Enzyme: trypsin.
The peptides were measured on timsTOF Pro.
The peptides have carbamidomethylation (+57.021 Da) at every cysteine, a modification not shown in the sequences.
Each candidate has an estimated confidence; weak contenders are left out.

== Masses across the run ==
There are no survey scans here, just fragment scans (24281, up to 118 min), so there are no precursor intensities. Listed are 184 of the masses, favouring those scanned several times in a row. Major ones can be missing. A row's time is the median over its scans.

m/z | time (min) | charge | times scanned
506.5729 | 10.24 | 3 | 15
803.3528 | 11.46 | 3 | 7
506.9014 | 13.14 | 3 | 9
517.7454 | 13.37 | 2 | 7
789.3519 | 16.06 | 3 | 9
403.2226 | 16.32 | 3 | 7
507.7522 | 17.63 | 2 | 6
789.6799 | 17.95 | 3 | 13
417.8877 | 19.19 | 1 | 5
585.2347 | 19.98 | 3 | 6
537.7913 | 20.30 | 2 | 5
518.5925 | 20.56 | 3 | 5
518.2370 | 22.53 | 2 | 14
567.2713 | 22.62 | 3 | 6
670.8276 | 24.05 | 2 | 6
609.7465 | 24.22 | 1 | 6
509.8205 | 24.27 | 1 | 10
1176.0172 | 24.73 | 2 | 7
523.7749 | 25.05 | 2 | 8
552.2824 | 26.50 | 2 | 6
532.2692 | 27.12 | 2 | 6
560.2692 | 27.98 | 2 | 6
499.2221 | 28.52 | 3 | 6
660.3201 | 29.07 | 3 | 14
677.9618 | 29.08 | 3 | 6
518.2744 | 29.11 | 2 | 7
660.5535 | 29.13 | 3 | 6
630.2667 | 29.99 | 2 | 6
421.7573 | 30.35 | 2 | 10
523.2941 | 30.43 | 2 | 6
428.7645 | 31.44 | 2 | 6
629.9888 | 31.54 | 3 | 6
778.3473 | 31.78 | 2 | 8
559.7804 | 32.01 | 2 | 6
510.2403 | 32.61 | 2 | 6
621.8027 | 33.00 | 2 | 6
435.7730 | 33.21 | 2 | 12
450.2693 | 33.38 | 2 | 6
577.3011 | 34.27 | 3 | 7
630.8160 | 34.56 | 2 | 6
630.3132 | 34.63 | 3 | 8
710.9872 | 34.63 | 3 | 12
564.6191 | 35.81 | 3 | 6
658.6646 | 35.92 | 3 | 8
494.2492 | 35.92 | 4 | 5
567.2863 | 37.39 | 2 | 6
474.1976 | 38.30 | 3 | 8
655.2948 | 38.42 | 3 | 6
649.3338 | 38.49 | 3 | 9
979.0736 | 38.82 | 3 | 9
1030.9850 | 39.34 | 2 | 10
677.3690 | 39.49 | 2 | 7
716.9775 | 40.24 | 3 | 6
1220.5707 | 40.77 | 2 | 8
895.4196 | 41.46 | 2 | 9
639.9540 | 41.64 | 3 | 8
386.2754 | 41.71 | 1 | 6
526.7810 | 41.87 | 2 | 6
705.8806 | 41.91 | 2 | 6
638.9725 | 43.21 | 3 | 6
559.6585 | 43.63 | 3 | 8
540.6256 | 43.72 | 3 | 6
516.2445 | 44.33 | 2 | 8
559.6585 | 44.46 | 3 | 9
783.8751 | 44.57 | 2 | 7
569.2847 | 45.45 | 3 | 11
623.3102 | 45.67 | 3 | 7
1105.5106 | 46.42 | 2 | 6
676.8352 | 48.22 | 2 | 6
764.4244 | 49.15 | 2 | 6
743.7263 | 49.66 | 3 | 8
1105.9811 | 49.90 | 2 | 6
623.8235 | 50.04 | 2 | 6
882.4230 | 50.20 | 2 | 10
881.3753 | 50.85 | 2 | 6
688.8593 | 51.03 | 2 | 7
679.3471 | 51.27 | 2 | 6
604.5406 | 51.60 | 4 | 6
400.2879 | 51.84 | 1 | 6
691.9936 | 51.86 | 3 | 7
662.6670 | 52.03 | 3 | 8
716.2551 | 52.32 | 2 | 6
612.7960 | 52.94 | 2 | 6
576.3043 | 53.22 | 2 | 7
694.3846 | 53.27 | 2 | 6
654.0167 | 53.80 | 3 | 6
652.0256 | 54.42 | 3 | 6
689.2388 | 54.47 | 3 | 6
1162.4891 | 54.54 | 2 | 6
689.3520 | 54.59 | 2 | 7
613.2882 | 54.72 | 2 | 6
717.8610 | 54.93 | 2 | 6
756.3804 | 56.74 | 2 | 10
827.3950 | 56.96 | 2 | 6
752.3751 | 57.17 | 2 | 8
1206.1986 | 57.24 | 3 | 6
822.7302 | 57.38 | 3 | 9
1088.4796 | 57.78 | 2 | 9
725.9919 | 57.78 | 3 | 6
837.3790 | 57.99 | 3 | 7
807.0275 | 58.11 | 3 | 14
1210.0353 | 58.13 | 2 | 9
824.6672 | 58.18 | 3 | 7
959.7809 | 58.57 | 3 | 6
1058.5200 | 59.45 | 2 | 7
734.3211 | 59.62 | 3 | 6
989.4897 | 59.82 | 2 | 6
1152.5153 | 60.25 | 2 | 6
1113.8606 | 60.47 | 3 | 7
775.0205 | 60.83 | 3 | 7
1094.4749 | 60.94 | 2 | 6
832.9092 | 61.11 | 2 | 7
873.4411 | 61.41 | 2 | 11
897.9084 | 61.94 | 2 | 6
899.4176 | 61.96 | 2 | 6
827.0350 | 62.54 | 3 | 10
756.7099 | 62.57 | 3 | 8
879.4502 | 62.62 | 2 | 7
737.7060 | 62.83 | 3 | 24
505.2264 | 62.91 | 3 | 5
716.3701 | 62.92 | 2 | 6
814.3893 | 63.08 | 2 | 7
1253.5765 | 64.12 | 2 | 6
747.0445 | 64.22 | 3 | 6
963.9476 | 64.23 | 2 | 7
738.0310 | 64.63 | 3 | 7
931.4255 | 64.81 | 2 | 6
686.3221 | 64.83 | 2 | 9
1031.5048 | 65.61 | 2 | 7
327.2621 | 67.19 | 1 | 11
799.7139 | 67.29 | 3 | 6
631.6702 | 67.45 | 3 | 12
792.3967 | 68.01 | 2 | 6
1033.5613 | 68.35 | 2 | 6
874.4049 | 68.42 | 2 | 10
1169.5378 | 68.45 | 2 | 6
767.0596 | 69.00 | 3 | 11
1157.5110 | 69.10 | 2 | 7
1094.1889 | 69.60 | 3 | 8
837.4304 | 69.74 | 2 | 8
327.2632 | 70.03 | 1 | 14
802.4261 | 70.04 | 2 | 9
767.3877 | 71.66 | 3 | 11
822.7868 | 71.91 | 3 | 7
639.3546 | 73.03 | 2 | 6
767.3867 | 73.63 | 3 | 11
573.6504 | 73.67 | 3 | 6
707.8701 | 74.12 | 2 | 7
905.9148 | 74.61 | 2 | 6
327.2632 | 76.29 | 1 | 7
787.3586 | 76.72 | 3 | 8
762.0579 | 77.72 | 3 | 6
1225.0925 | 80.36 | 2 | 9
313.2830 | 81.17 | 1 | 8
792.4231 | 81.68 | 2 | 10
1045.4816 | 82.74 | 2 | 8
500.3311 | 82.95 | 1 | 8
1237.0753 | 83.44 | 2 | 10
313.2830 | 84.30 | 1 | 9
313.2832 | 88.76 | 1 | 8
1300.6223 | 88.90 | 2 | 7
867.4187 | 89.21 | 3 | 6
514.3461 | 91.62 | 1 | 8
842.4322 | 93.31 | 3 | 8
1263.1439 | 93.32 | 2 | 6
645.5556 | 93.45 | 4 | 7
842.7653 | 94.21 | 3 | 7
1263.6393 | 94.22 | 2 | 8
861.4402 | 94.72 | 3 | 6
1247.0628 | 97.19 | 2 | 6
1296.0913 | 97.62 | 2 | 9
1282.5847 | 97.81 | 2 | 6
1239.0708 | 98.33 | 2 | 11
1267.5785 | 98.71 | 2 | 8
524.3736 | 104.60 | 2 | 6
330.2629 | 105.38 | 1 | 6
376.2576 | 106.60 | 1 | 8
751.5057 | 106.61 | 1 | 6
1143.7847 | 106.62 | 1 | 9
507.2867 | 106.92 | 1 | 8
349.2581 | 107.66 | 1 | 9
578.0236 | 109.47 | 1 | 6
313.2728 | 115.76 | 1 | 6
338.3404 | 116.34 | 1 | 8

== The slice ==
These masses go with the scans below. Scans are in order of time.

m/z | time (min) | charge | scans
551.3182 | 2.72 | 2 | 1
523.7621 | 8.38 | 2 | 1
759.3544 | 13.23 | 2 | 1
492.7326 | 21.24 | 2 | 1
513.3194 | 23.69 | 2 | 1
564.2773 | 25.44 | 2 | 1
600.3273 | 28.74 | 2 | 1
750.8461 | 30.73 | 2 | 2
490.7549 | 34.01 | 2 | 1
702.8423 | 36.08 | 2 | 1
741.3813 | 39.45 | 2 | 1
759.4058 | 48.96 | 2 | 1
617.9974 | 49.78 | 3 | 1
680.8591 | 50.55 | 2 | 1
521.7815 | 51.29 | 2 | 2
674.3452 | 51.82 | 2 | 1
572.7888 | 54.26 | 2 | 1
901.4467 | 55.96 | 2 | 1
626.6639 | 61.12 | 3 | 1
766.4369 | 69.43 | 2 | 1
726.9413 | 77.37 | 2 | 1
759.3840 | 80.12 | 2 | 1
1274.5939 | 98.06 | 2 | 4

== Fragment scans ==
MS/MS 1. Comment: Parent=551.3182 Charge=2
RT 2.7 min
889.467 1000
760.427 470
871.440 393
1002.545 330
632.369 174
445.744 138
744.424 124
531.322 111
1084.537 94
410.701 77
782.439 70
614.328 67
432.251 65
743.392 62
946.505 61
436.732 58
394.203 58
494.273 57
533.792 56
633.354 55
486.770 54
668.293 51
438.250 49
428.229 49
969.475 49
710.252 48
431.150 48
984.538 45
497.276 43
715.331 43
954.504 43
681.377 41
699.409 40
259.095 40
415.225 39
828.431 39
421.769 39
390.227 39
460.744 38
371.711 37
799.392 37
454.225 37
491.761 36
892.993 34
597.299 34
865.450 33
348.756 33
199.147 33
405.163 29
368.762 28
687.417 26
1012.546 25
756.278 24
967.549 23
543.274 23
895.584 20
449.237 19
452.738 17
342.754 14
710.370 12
Best candidate: VIEQTVREK
Confidence: 0.99
What each peak is:
- y6-H2O^2+, 371.71
- y3-NH3, 415.23
- y3, 432.25
- y4, 531.32
- y5, 632.37
- y6, 760.43
- y7, 889.47
- y8-H2O, 984.54
- y8, 1002.55

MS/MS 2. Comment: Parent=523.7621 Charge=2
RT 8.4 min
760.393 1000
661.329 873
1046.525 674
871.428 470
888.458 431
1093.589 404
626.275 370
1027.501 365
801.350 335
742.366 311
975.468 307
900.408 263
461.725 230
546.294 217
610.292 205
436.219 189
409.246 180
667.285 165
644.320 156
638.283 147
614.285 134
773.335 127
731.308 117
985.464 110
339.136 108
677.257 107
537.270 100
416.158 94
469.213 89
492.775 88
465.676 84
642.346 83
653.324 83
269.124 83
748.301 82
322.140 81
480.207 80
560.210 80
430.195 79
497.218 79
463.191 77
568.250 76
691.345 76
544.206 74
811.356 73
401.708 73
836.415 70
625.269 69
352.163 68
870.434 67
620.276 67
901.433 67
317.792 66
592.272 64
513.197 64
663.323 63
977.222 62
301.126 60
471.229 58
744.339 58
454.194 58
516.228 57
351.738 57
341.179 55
Best candidate: ASQVDHYVK
Confidence: 0.99
What each peak is:
- b3-H2O, 269.12
- int. HY, 301.13
- y3, 409.25
- y7-NH3^2+, 436.22
- y4, 546.29
- a6, 610.29
- b6-H2O, 620.28
- b6, 638.28
- y5, 661.33
- y6, 760.39
- b7, 801.35
- y7-H2O, 870.43
- y7-NH3, 871.43
- y7, 888.46
- b8, 900.41
- y8, 975.47
- p, 1046.53

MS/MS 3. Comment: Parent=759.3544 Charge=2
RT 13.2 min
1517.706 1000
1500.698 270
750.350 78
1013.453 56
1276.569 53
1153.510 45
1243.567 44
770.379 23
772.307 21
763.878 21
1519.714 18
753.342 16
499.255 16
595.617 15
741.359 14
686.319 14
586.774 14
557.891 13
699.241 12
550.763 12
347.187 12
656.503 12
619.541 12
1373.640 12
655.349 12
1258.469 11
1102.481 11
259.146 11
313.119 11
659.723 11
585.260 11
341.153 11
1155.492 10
Best candidate: QLDAARDAGDSAAEK
Confidence: 0.99
What each peak is:
- y3, 347.19
- b5, 499.26
- b6, 655.35
- b14^2+, 686.32
- p-H2O^2+, 750.35
- b7-NH3, 753.34
- b7, 770.38
- b10, 1013.45
- b12-H2O, 1153.51
- y13, 1276.57
- p, 1517.71

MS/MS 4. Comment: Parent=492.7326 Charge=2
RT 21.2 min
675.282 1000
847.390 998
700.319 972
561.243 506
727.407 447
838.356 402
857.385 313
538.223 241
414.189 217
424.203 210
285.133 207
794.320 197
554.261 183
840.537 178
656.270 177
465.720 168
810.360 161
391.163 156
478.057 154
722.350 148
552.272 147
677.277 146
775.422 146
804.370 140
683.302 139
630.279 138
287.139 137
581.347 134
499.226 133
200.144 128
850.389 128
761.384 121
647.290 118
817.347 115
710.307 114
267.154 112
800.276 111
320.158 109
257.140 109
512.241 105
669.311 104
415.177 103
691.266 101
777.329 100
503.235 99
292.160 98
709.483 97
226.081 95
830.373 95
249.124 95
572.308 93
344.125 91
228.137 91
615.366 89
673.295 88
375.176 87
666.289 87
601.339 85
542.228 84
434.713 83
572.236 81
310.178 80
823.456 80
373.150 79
Best candidate: HFFENYK
Confidence: 0.98
What each peak is:
- a2, 257.14
- b2, 285.13
- y2, 310.18
- b3-H2O, 414.19
- y6^2+, 424.20
- int. FFEN, 538.22
- b4, 561.24
- a5, 647.29
- b5, 675.28
- y5-NH3, 683.30
- y5, 700.32
- y6-NH3, 830.37
- b6, 838.36
- y6, 847.39

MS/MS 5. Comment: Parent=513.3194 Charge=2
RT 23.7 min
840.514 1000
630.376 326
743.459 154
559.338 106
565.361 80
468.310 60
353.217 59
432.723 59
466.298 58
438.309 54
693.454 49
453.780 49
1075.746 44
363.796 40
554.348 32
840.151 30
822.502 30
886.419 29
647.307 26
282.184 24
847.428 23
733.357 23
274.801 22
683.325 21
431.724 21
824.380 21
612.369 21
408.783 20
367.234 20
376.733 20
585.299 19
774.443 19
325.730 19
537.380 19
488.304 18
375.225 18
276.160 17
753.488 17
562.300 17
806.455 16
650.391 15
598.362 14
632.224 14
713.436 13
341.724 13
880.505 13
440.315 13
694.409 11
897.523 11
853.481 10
Best candidate: GKPLAALVEK
Confidence: 0.99
What each peak is:
- int. PLAA, 353.22
- b8-NH3^2+, 367.23
- y3, 375.23
- int. PLAAL, 466.30
- y4, 488.30
- y5, 559.34
- y6-H2O, 612.37
- y6, 630.38
- y7, 743.46
- y8-H2O, 822.50
- y8, 840.51

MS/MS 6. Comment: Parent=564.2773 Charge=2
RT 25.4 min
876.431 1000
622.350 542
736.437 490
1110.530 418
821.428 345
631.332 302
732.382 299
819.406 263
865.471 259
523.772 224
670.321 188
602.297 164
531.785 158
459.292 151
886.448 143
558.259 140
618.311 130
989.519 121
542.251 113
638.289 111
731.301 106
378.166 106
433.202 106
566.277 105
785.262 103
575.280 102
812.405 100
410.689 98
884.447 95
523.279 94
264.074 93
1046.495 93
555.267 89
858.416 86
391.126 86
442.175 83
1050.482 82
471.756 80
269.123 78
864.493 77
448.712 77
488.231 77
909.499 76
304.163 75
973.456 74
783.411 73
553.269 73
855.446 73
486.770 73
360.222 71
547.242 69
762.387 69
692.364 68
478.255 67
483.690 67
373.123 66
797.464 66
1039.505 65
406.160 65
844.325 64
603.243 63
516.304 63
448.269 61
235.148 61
Best candidate: SYGSTDIVER isolated at M+1
Confidence: 0.99
What each peak is:
- y2, 304.16
- y4, 516.30
- p-NH3^2+, 555.27
- y5, 631.33
- y6, 732.38
- y7, 819.41
- y8-H2O, 858.42
- y8, 876.43
- y9, 1039.51

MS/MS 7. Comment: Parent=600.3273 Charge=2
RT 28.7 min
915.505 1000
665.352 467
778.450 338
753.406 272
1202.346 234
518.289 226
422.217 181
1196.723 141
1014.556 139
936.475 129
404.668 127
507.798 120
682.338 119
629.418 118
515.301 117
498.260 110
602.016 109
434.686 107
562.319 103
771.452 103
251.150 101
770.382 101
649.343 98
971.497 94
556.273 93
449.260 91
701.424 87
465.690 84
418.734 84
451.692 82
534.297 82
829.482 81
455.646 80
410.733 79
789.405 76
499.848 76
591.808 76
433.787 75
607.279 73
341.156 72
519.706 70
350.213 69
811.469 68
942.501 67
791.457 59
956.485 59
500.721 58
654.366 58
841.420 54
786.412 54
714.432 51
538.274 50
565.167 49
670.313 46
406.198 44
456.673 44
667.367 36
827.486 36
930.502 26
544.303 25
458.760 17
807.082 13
Best candidate: NAVHLFASNVK
Confidence: 0.99
What each peak is:
- int. HL, 251.15
- b4, 422.22
- y9^2+, 507.80
- y5, 518.29
- y10-H2O^2+, 534.30
- p-NH3^2+, 591.81
- y6, 665.35
- b7, 753.41
- y7, 778.45
- y8, 915.51
- b9-H2O, 936.48
- y9, 1014.56

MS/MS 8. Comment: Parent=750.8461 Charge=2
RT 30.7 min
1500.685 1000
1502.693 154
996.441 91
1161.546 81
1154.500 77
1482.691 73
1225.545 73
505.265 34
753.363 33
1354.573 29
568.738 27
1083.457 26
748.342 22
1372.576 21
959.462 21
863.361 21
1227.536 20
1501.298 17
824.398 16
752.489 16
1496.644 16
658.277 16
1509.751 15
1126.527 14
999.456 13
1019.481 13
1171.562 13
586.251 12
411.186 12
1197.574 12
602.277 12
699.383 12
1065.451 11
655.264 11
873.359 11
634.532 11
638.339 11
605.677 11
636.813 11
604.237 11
Best candidate: [Gln->pyro-Glu]-QLDAARDAGDSAAEK
Confidence: 0.99
What each peak is:
- b4, 411.19
- y5, 505.27
- y6-H2O, 602.28
- y8, 748.34
- b7, 753.36
- b8, 824.40
- y9, 863.36
- b10, 996.44
- y10, 1019.48
- b11-H2O, 1065.45
- b11, 1083.46
- b12, 1154.50
- y12, 1161.55
- b13, 1225.55
- b14, 1354.57
- p, 1500.69

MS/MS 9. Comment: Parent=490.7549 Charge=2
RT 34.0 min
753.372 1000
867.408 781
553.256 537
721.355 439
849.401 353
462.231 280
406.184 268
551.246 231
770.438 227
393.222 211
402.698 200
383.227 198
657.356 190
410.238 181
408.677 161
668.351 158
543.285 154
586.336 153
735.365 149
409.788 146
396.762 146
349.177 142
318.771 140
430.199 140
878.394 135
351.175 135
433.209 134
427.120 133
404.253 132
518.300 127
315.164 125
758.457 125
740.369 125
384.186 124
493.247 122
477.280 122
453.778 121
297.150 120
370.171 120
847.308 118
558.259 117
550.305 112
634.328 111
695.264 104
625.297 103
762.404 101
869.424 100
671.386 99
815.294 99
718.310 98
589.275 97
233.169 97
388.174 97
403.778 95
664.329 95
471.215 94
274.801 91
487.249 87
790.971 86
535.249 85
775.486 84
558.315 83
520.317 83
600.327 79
Best candidate: LNSLFGSDK
Confidence: 0.99
What each peak is:
- b3-H2O, 297.15
- b3, 315.16
- y4-H2O, 388.17
- y4, 406.18
- b4-H2O, 410.24
- int. NSLF, 462.23
- y5-H2O, 535.25
- y5, 553.26
- y7-H2O, 735.37
- y7, 753.37
- y8-H2O, 849.40
- y8, 867.41

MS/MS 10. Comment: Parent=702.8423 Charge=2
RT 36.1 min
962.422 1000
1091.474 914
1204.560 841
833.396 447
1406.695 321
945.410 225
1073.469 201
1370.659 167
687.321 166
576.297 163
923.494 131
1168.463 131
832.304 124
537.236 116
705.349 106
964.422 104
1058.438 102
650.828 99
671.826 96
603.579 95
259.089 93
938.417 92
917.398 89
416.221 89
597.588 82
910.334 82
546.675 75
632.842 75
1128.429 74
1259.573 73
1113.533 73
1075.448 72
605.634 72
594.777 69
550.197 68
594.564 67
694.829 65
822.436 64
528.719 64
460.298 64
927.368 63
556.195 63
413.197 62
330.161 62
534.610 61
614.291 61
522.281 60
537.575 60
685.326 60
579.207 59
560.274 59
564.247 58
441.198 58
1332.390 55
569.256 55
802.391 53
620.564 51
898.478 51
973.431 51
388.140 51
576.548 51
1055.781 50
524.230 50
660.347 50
Best candidate: SLIEEEQNDSLK
Confidence: 0.90
What each peak is:
- y9-H2O^2+, 537.24
- y5, 576.30
- y11-NH3^2+, 650.83
- y6-NH3, 687.32
- y7, 833.40
- y8-NH3, 945.41
- y9-H2O, 1073.47
- y9, 1091.47
- y10, 1204.56

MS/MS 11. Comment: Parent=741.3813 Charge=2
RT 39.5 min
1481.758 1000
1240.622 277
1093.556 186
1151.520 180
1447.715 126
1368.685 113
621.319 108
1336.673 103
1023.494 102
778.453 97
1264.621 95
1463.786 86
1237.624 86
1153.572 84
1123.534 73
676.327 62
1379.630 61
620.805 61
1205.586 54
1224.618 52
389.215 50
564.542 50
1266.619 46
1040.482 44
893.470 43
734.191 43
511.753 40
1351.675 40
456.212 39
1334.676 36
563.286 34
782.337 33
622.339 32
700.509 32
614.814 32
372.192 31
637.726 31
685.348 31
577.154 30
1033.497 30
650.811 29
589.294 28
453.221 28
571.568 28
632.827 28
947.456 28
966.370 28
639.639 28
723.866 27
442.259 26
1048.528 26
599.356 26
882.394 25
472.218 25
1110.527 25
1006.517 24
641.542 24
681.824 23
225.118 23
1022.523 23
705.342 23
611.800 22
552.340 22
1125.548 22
Best candidate: LQFAEDRYQIAK
Confidence: 0.99
What each peak is:
- b2-NH3, 225.12
- b3-NH3, 372.19
- b3, 389.22
- y4-NH3, 442.26
- b5, 589.29
- y11-NH3^2+, 676.33
- y6, 778.45
- y7, 893.47
- y8, 1022.52
- b8, 1023.49
- y9, 1093.56
- y10, 1240.62
- b10, 1264.62
- y11, 1368.69
- p, 1481.76

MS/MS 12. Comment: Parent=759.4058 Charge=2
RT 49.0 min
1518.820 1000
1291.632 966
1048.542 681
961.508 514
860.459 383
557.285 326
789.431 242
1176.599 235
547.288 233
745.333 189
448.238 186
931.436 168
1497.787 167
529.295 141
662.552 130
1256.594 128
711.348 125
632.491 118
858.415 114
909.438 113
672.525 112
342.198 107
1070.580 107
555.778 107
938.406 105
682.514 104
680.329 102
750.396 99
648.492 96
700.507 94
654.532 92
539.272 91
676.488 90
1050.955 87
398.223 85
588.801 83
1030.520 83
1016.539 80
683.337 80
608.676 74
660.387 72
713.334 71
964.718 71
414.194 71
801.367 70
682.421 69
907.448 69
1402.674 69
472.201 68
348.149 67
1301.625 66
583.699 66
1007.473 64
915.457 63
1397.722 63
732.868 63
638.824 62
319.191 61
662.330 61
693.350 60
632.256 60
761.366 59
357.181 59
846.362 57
Best candidate: no confident match

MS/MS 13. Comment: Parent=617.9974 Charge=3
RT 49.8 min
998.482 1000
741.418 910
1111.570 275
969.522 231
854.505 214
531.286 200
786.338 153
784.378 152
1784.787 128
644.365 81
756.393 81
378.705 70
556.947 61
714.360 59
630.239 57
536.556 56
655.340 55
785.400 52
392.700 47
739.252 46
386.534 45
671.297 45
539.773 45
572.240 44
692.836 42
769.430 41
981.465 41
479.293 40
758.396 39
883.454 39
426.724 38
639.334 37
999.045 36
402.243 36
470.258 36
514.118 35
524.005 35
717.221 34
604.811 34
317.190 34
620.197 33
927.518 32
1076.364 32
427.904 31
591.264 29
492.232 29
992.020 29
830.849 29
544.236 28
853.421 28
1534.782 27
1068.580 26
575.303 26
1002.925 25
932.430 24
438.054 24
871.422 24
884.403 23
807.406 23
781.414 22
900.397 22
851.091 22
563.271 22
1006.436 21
Best candidate: VIRDGNEVDIPIEQVR
Confidence: 0.99
What each peak is:
- b7^2+, 392.70
- y3, 402.24
- int. IEQV, 470.26
- y4, 531.29
- b11^2+, 604.81
- y5, 644.37
- b6, 655.34
- y6, 741.42
- a7, 756.39
- b7, 784.38
- y7, 854.51
- b8, 883.45
- y8, 969.52
- b9-NH3, 981.47
- b9, 998.48
- y9, 1068.58
- b10, 1111.57

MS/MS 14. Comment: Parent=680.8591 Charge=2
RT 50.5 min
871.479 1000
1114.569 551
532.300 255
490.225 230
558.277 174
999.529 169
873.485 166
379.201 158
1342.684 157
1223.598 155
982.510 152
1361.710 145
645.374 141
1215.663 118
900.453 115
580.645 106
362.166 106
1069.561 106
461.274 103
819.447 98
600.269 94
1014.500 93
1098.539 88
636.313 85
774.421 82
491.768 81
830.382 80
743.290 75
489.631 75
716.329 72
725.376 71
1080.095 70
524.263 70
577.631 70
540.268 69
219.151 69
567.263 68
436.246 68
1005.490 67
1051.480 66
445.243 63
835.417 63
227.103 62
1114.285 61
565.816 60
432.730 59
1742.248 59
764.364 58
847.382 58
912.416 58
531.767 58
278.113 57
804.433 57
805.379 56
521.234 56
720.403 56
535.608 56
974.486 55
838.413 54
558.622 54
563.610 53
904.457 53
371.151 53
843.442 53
Best candidate: FVDQPELANLSK
Confidence: 0.99
What each peak is:
- a2, 219.15
- int. PE, 227.10
- b3, 362.17
- y7-NH3^2+, 379.20
- y8^2+, 436.25
- y4, 461.27
- b4, 490.23
- y9-NH3^2+, 491.77
- y5, 532.30
- b6, 716.33
- y7, 774.42
- y8, 871.48
- b8, 900.45
- y9-NH3, 982.51
- y9, 999.53
- b9, 1014.50
- y10, 1114.57

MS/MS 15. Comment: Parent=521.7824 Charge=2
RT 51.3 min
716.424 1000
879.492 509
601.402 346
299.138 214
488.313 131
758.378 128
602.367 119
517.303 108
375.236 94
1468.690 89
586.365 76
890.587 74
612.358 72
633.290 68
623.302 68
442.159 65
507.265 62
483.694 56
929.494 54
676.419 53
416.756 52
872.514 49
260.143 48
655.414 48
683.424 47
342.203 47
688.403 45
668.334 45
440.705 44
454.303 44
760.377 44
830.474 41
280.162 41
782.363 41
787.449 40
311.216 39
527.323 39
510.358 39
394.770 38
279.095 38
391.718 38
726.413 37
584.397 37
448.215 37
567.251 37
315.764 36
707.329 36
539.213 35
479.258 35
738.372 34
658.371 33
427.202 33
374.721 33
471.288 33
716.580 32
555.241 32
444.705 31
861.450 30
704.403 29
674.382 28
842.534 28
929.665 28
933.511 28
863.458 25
Best candidate: YYDLLVTR
Confidence: 0.99
What each peak is:
- int. YD, 279.10
- a2, 299.14
- int. DLL, 342.20
- y3, 375.24
- b3, 442.16
- y4-NH3, 471.29
- y4, 488.31
- b4, 555.24
- y5, 601.40
- b5, 668.33
- y6, 716.42
- y7, 879.49

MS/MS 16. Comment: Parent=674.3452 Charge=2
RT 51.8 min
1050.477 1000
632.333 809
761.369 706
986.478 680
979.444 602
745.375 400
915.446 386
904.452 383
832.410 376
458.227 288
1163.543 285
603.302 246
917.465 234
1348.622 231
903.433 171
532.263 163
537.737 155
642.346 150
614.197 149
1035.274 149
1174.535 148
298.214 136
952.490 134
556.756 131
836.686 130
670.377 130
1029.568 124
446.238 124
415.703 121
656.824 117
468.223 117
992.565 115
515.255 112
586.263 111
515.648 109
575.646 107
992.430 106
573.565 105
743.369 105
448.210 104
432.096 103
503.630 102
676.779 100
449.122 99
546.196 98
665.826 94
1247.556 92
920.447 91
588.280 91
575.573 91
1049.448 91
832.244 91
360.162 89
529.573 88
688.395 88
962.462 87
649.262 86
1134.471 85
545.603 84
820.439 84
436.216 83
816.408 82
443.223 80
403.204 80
Best candidate: ALLAM[Oxidation]AEALDASR
Confidence: 0.99
What each peak is:
- b3, 298.21
- y4, 448.21
- y6, 632.33
- p-CH4SO^2+, 642.35
- p-NH3^2+, 665.83
- y7-H2O, 743.37
- y7, 761.37
- y8, 832.41
- y9-CH4SO, 915.45
- y9, 979.44
- y10-CH4SO, 986.48
- y10, 1050.48
- y11, 1163.54

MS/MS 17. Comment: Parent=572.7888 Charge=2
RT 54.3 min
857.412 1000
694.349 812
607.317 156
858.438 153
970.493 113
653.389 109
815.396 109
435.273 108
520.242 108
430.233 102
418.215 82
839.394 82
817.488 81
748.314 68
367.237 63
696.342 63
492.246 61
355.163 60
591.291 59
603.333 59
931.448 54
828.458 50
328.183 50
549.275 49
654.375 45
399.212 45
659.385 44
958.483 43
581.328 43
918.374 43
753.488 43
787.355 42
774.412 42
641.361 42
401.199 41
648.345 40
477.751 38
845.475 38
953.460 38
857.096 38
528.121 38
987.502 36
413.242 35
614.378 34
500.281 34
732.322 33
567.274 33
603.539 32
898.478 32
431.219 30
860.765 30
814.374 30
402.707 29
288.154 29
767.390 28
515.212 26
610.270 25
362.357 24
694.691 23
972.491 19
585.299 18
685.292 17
Best candidate: SSLYSGDLFR
Confidence: 0.99
What each peak is:
- b3, 288.15
- y3, 435.27
- b5-H2O, 520.24
- y5, 607.32
- y6, 694.35
- y7-H2O, 839.39
- y7, 857.41
- y8-NH3, 953.46
- y8, 970.49

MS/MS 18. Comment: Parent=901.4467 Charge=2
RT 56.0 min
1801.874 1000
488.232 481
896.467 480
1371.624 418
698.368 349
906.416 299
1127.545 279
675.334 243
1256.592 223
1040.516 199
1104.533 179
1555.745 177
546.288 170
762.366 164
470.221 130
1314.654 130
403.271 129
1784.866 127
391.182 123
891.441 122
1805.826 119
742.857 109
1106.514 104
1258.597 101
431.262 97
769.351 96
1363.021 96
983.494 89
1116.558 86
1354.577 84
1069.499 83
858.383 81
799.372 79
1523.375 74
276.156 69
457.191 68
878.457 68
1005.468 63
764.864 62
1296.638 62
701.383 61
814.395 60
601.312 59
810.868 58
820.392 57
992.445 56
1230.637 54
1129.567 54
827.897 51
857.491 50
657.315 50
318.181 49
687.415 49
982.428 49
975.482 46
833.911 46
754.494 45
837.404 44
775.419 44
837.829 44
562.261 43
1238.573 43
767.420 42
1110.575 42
Best candidate: FVAIDESGSPTPIPDEK
Confidence: 0.99
What each peak is:
- y2, 276.16
- b3, 318.18
- y3, 391.18
- a4, 403.27
- b4, 431.26
- y4-H2O, 470.22
- y4, 488.23
- b5, 546.29
- y5, 601.31
- b6-H2O, 657.32
- b6, 675.33
- y6, 698.37
- y14^2+, 742.86
- b7, 762.37
- y16^2+, 827.90
- y8-H2O, 878.46
- y8, 896.47
- b9, 906.42
- y9, 983.49
- y10, 1040.52
- b11, 1104.53
- y11, 1127.55
- y12-H2O, 1238.57
- y12, 1256.59
- b13-H2O, 1296.64
- b13, 1314.65
- y13-NH3, 1354.58
- y13, 1371.62
- y15, 1555.75
- p, 1801.87

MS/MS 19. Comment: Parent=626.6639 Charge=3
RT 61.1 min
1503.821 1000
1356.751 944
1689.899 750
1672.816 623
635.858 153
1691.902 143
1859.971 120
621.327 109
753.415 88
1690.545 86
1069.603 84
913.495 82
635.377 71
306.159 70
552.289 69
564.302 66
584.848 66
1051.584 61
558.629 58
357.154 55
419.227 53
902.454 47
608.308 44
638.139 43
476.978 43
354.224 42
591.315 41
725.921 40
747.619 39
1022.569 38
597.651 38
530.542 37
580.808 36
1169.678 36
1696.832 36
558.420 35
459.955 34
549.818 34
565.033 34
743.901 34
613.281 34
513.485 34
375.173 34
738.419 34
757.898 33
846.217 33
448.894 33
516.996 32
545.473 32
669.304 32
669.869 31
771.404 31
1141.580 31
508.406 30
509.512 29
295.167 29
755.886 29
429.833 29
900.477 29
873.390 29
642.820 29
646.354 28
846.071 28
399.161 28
Best candidate: STWFSTVRPGLNLQGSK
Confidence: 0.99
What each peak is:
- b3-H2O, 357.15
- b3, 375.17
- y4, 419.23
- y11^2+, 584.85
- b11-NH3^2+, 608.31
- y12^2+, 635.38
- y6, 646.35
- y13-H2O^2+, 669.87
- y14-NH3^2+, 743.90
- y9, 913.50
- y10-H2O, 1051.58
- y10, 1069.60
- y13, 1356.75
- y14, 1503.82
- y15, 1689.90

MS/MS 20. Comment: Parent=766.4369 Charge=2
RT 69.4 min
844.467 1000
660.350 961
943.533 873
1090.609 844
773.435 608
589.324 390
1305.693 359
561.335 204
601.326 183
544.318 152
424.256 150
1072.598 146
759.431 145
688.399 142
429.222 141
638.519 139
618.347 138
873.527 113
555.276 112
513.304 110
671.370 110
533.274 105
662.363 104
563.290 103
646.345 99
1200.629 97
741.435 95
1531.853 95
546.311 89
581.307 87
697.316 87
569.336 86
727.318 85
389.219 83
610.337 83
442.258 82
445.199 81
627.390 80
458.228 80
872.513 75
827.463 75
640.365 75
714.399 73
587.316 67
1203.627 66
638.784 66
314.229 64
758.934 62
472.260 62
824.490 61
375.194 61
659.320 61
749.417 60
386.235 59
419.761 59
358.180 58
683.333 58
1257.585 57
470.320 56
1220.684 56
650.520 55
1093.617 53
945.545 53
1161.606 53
Best candidate: LISQFVALPSTEVK
Confidence: 0.90
What each peak is:
- b4-H2O, 424.26
- b4, 442.26
- a5, 561.34
- y5, 563.29
- b5, 589.32
- y11-NH3^2+, 601.33
- y6, 660.35
- b6-NH3, 671.37
- b6, 688.40
- b7, 759.43
- y7, 773.44
- y8, 844.47
- b8, 872.51
- y9, 943.53
- y10-H2O, 1072.60
- y10, 1090.61
- y11-H2O, 1200.63
- y12, 1305.69
- p, 1531.85

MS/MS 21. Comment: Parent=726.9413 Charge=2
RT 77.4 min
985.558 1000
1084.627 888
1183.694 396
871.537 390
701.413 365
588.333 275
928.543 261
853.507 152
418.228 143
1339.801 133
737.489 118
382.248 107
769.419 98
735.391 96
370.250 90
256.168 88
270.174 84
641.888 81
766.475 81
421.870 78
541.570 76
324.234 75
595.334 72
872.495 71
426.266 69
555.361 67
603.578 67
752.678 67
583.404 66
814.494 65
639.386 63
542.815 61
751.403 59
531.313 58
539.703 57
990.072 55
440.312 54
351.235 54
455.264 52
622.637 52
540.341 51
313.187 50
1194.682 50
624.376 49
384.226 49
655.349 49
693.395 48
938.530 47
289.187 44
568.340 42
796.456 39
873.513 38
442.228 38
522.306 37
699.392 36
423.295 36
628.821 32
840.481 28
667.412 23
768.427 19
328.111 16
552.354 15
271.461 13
Best candidate: IGVVVGGGLLGLEAAK
Confidence: 0.99
What each peak is:
- y3, 289.19
- int. VVGG, 313.19
- b4-H2O, 351.24
- y4, 418.23
- y5, 531.31
- y12^2+, 542.82
- y6, 588.33
- b8, 639.39
- y14^2+, 641.89
- y7, 701.41
- y8, 814.49
- y9-H2O, 853.51
- y9, 871.54
- y10, 928.54
- y11, 985.56
- y12, 1084.63
- y13, 1183.69
- y15, 1339.80

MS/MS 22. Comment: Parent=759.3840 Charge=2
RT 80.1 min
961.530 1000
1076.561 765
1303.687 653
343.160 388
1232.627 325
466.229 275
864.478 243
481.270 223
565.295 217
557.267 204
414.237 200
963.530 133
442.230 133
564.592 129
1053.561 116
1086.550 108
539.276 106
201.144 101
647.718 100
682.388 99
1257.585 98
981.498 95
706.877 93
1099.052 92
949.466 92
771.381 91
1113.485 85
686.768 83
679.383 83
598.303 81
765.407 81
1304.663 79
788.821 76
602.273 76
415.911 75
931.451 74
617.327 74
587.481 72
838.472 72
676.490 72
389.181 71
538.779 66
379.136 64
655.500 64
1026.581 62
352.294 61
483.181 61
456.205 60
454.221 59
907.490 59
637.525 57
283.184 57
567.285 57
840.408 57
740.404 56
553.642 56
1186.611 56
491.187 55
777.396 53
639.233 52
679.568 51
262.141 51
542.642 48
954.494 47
Best candidate: DVAGVDPVSLVGFDK
Confidence: 0.99
What each peak is:
- y2, 262.14
- b4, 343.16
- a5, 414.24
- b5, 442.23
- y4, 466.23
- y9^2+, 481.27
- y10^2+, 538.78
- y5, 565.30
- y7, 765.41
- b9, 840.41
- y8, 864.48
- y9, 961.53
- y10, 1076.56
- y13, 1303.69

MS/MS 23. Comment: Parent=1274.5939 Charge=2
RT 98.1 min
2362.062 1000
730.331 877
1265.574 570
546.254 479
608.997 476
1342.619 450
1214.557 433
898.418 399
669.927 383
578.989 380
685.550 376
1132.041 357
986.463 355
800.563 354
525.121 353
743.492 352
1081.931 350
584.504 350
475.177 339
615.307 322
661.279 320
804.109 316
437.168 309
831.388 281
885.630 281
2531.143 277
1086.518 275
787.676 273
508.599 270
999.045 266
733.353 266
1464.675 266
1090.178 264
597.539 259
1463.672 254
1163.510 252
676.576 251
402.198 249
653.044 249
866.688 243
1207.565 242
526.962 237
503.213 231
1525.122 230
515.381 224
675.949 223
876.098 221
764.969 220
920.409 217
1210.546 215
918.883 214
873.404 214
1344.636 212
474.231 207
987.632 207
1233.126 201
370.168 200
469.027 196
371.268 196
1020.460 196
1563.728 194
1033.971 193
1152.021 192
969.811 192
Best candidate: unassigned

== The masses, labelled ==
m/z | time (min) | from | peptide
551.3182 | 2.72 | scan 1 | VIEQTVREK
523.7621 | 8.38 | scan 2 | ASQVDHYVK
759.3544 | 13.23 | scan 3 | QLDAARDAGDSAAEK
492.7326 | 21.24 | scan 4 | HFFENYK
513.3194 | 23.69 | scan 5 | GKPLAALVEK
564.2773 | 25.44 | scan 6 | SYGSTDIVER isolated at M+1
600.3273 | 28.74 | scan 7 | NAVHLFASNVK
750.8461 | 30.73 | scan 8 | [Gln->pyro-Glu]-QLDAARDAGDSAAEK
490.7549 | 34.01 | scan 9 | LNSLFGSDK
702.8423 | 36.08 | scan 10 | SLIEEEQNDSLK
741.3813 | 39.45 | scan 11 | LQFAEDRYQIAK
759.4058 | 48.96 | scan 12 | unlabelled
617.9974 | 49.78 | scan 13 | VIRDGNEVDIPIEQVR
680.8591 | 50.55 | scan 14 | FVDQPELANLSK
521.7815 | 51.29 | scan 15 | YYDLLVTR
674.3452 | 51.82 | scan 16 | ALLAM[Oxidation]AEALDASR
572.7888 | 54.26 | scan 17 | SSLYSGDLFR
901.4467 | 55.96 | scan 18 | FVAIDESGSPTPIPDEK
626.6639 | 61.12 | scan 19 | STWFSTVRPGLNLQGSK
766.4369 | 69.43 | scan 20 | LISQFVALPSTEVK
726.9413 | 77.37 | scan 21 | IGVVVGGGLLGLEAAK
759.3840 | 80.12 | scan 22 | DVAGVDPVSLVGFDK
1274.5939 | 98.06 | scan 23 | unlabelled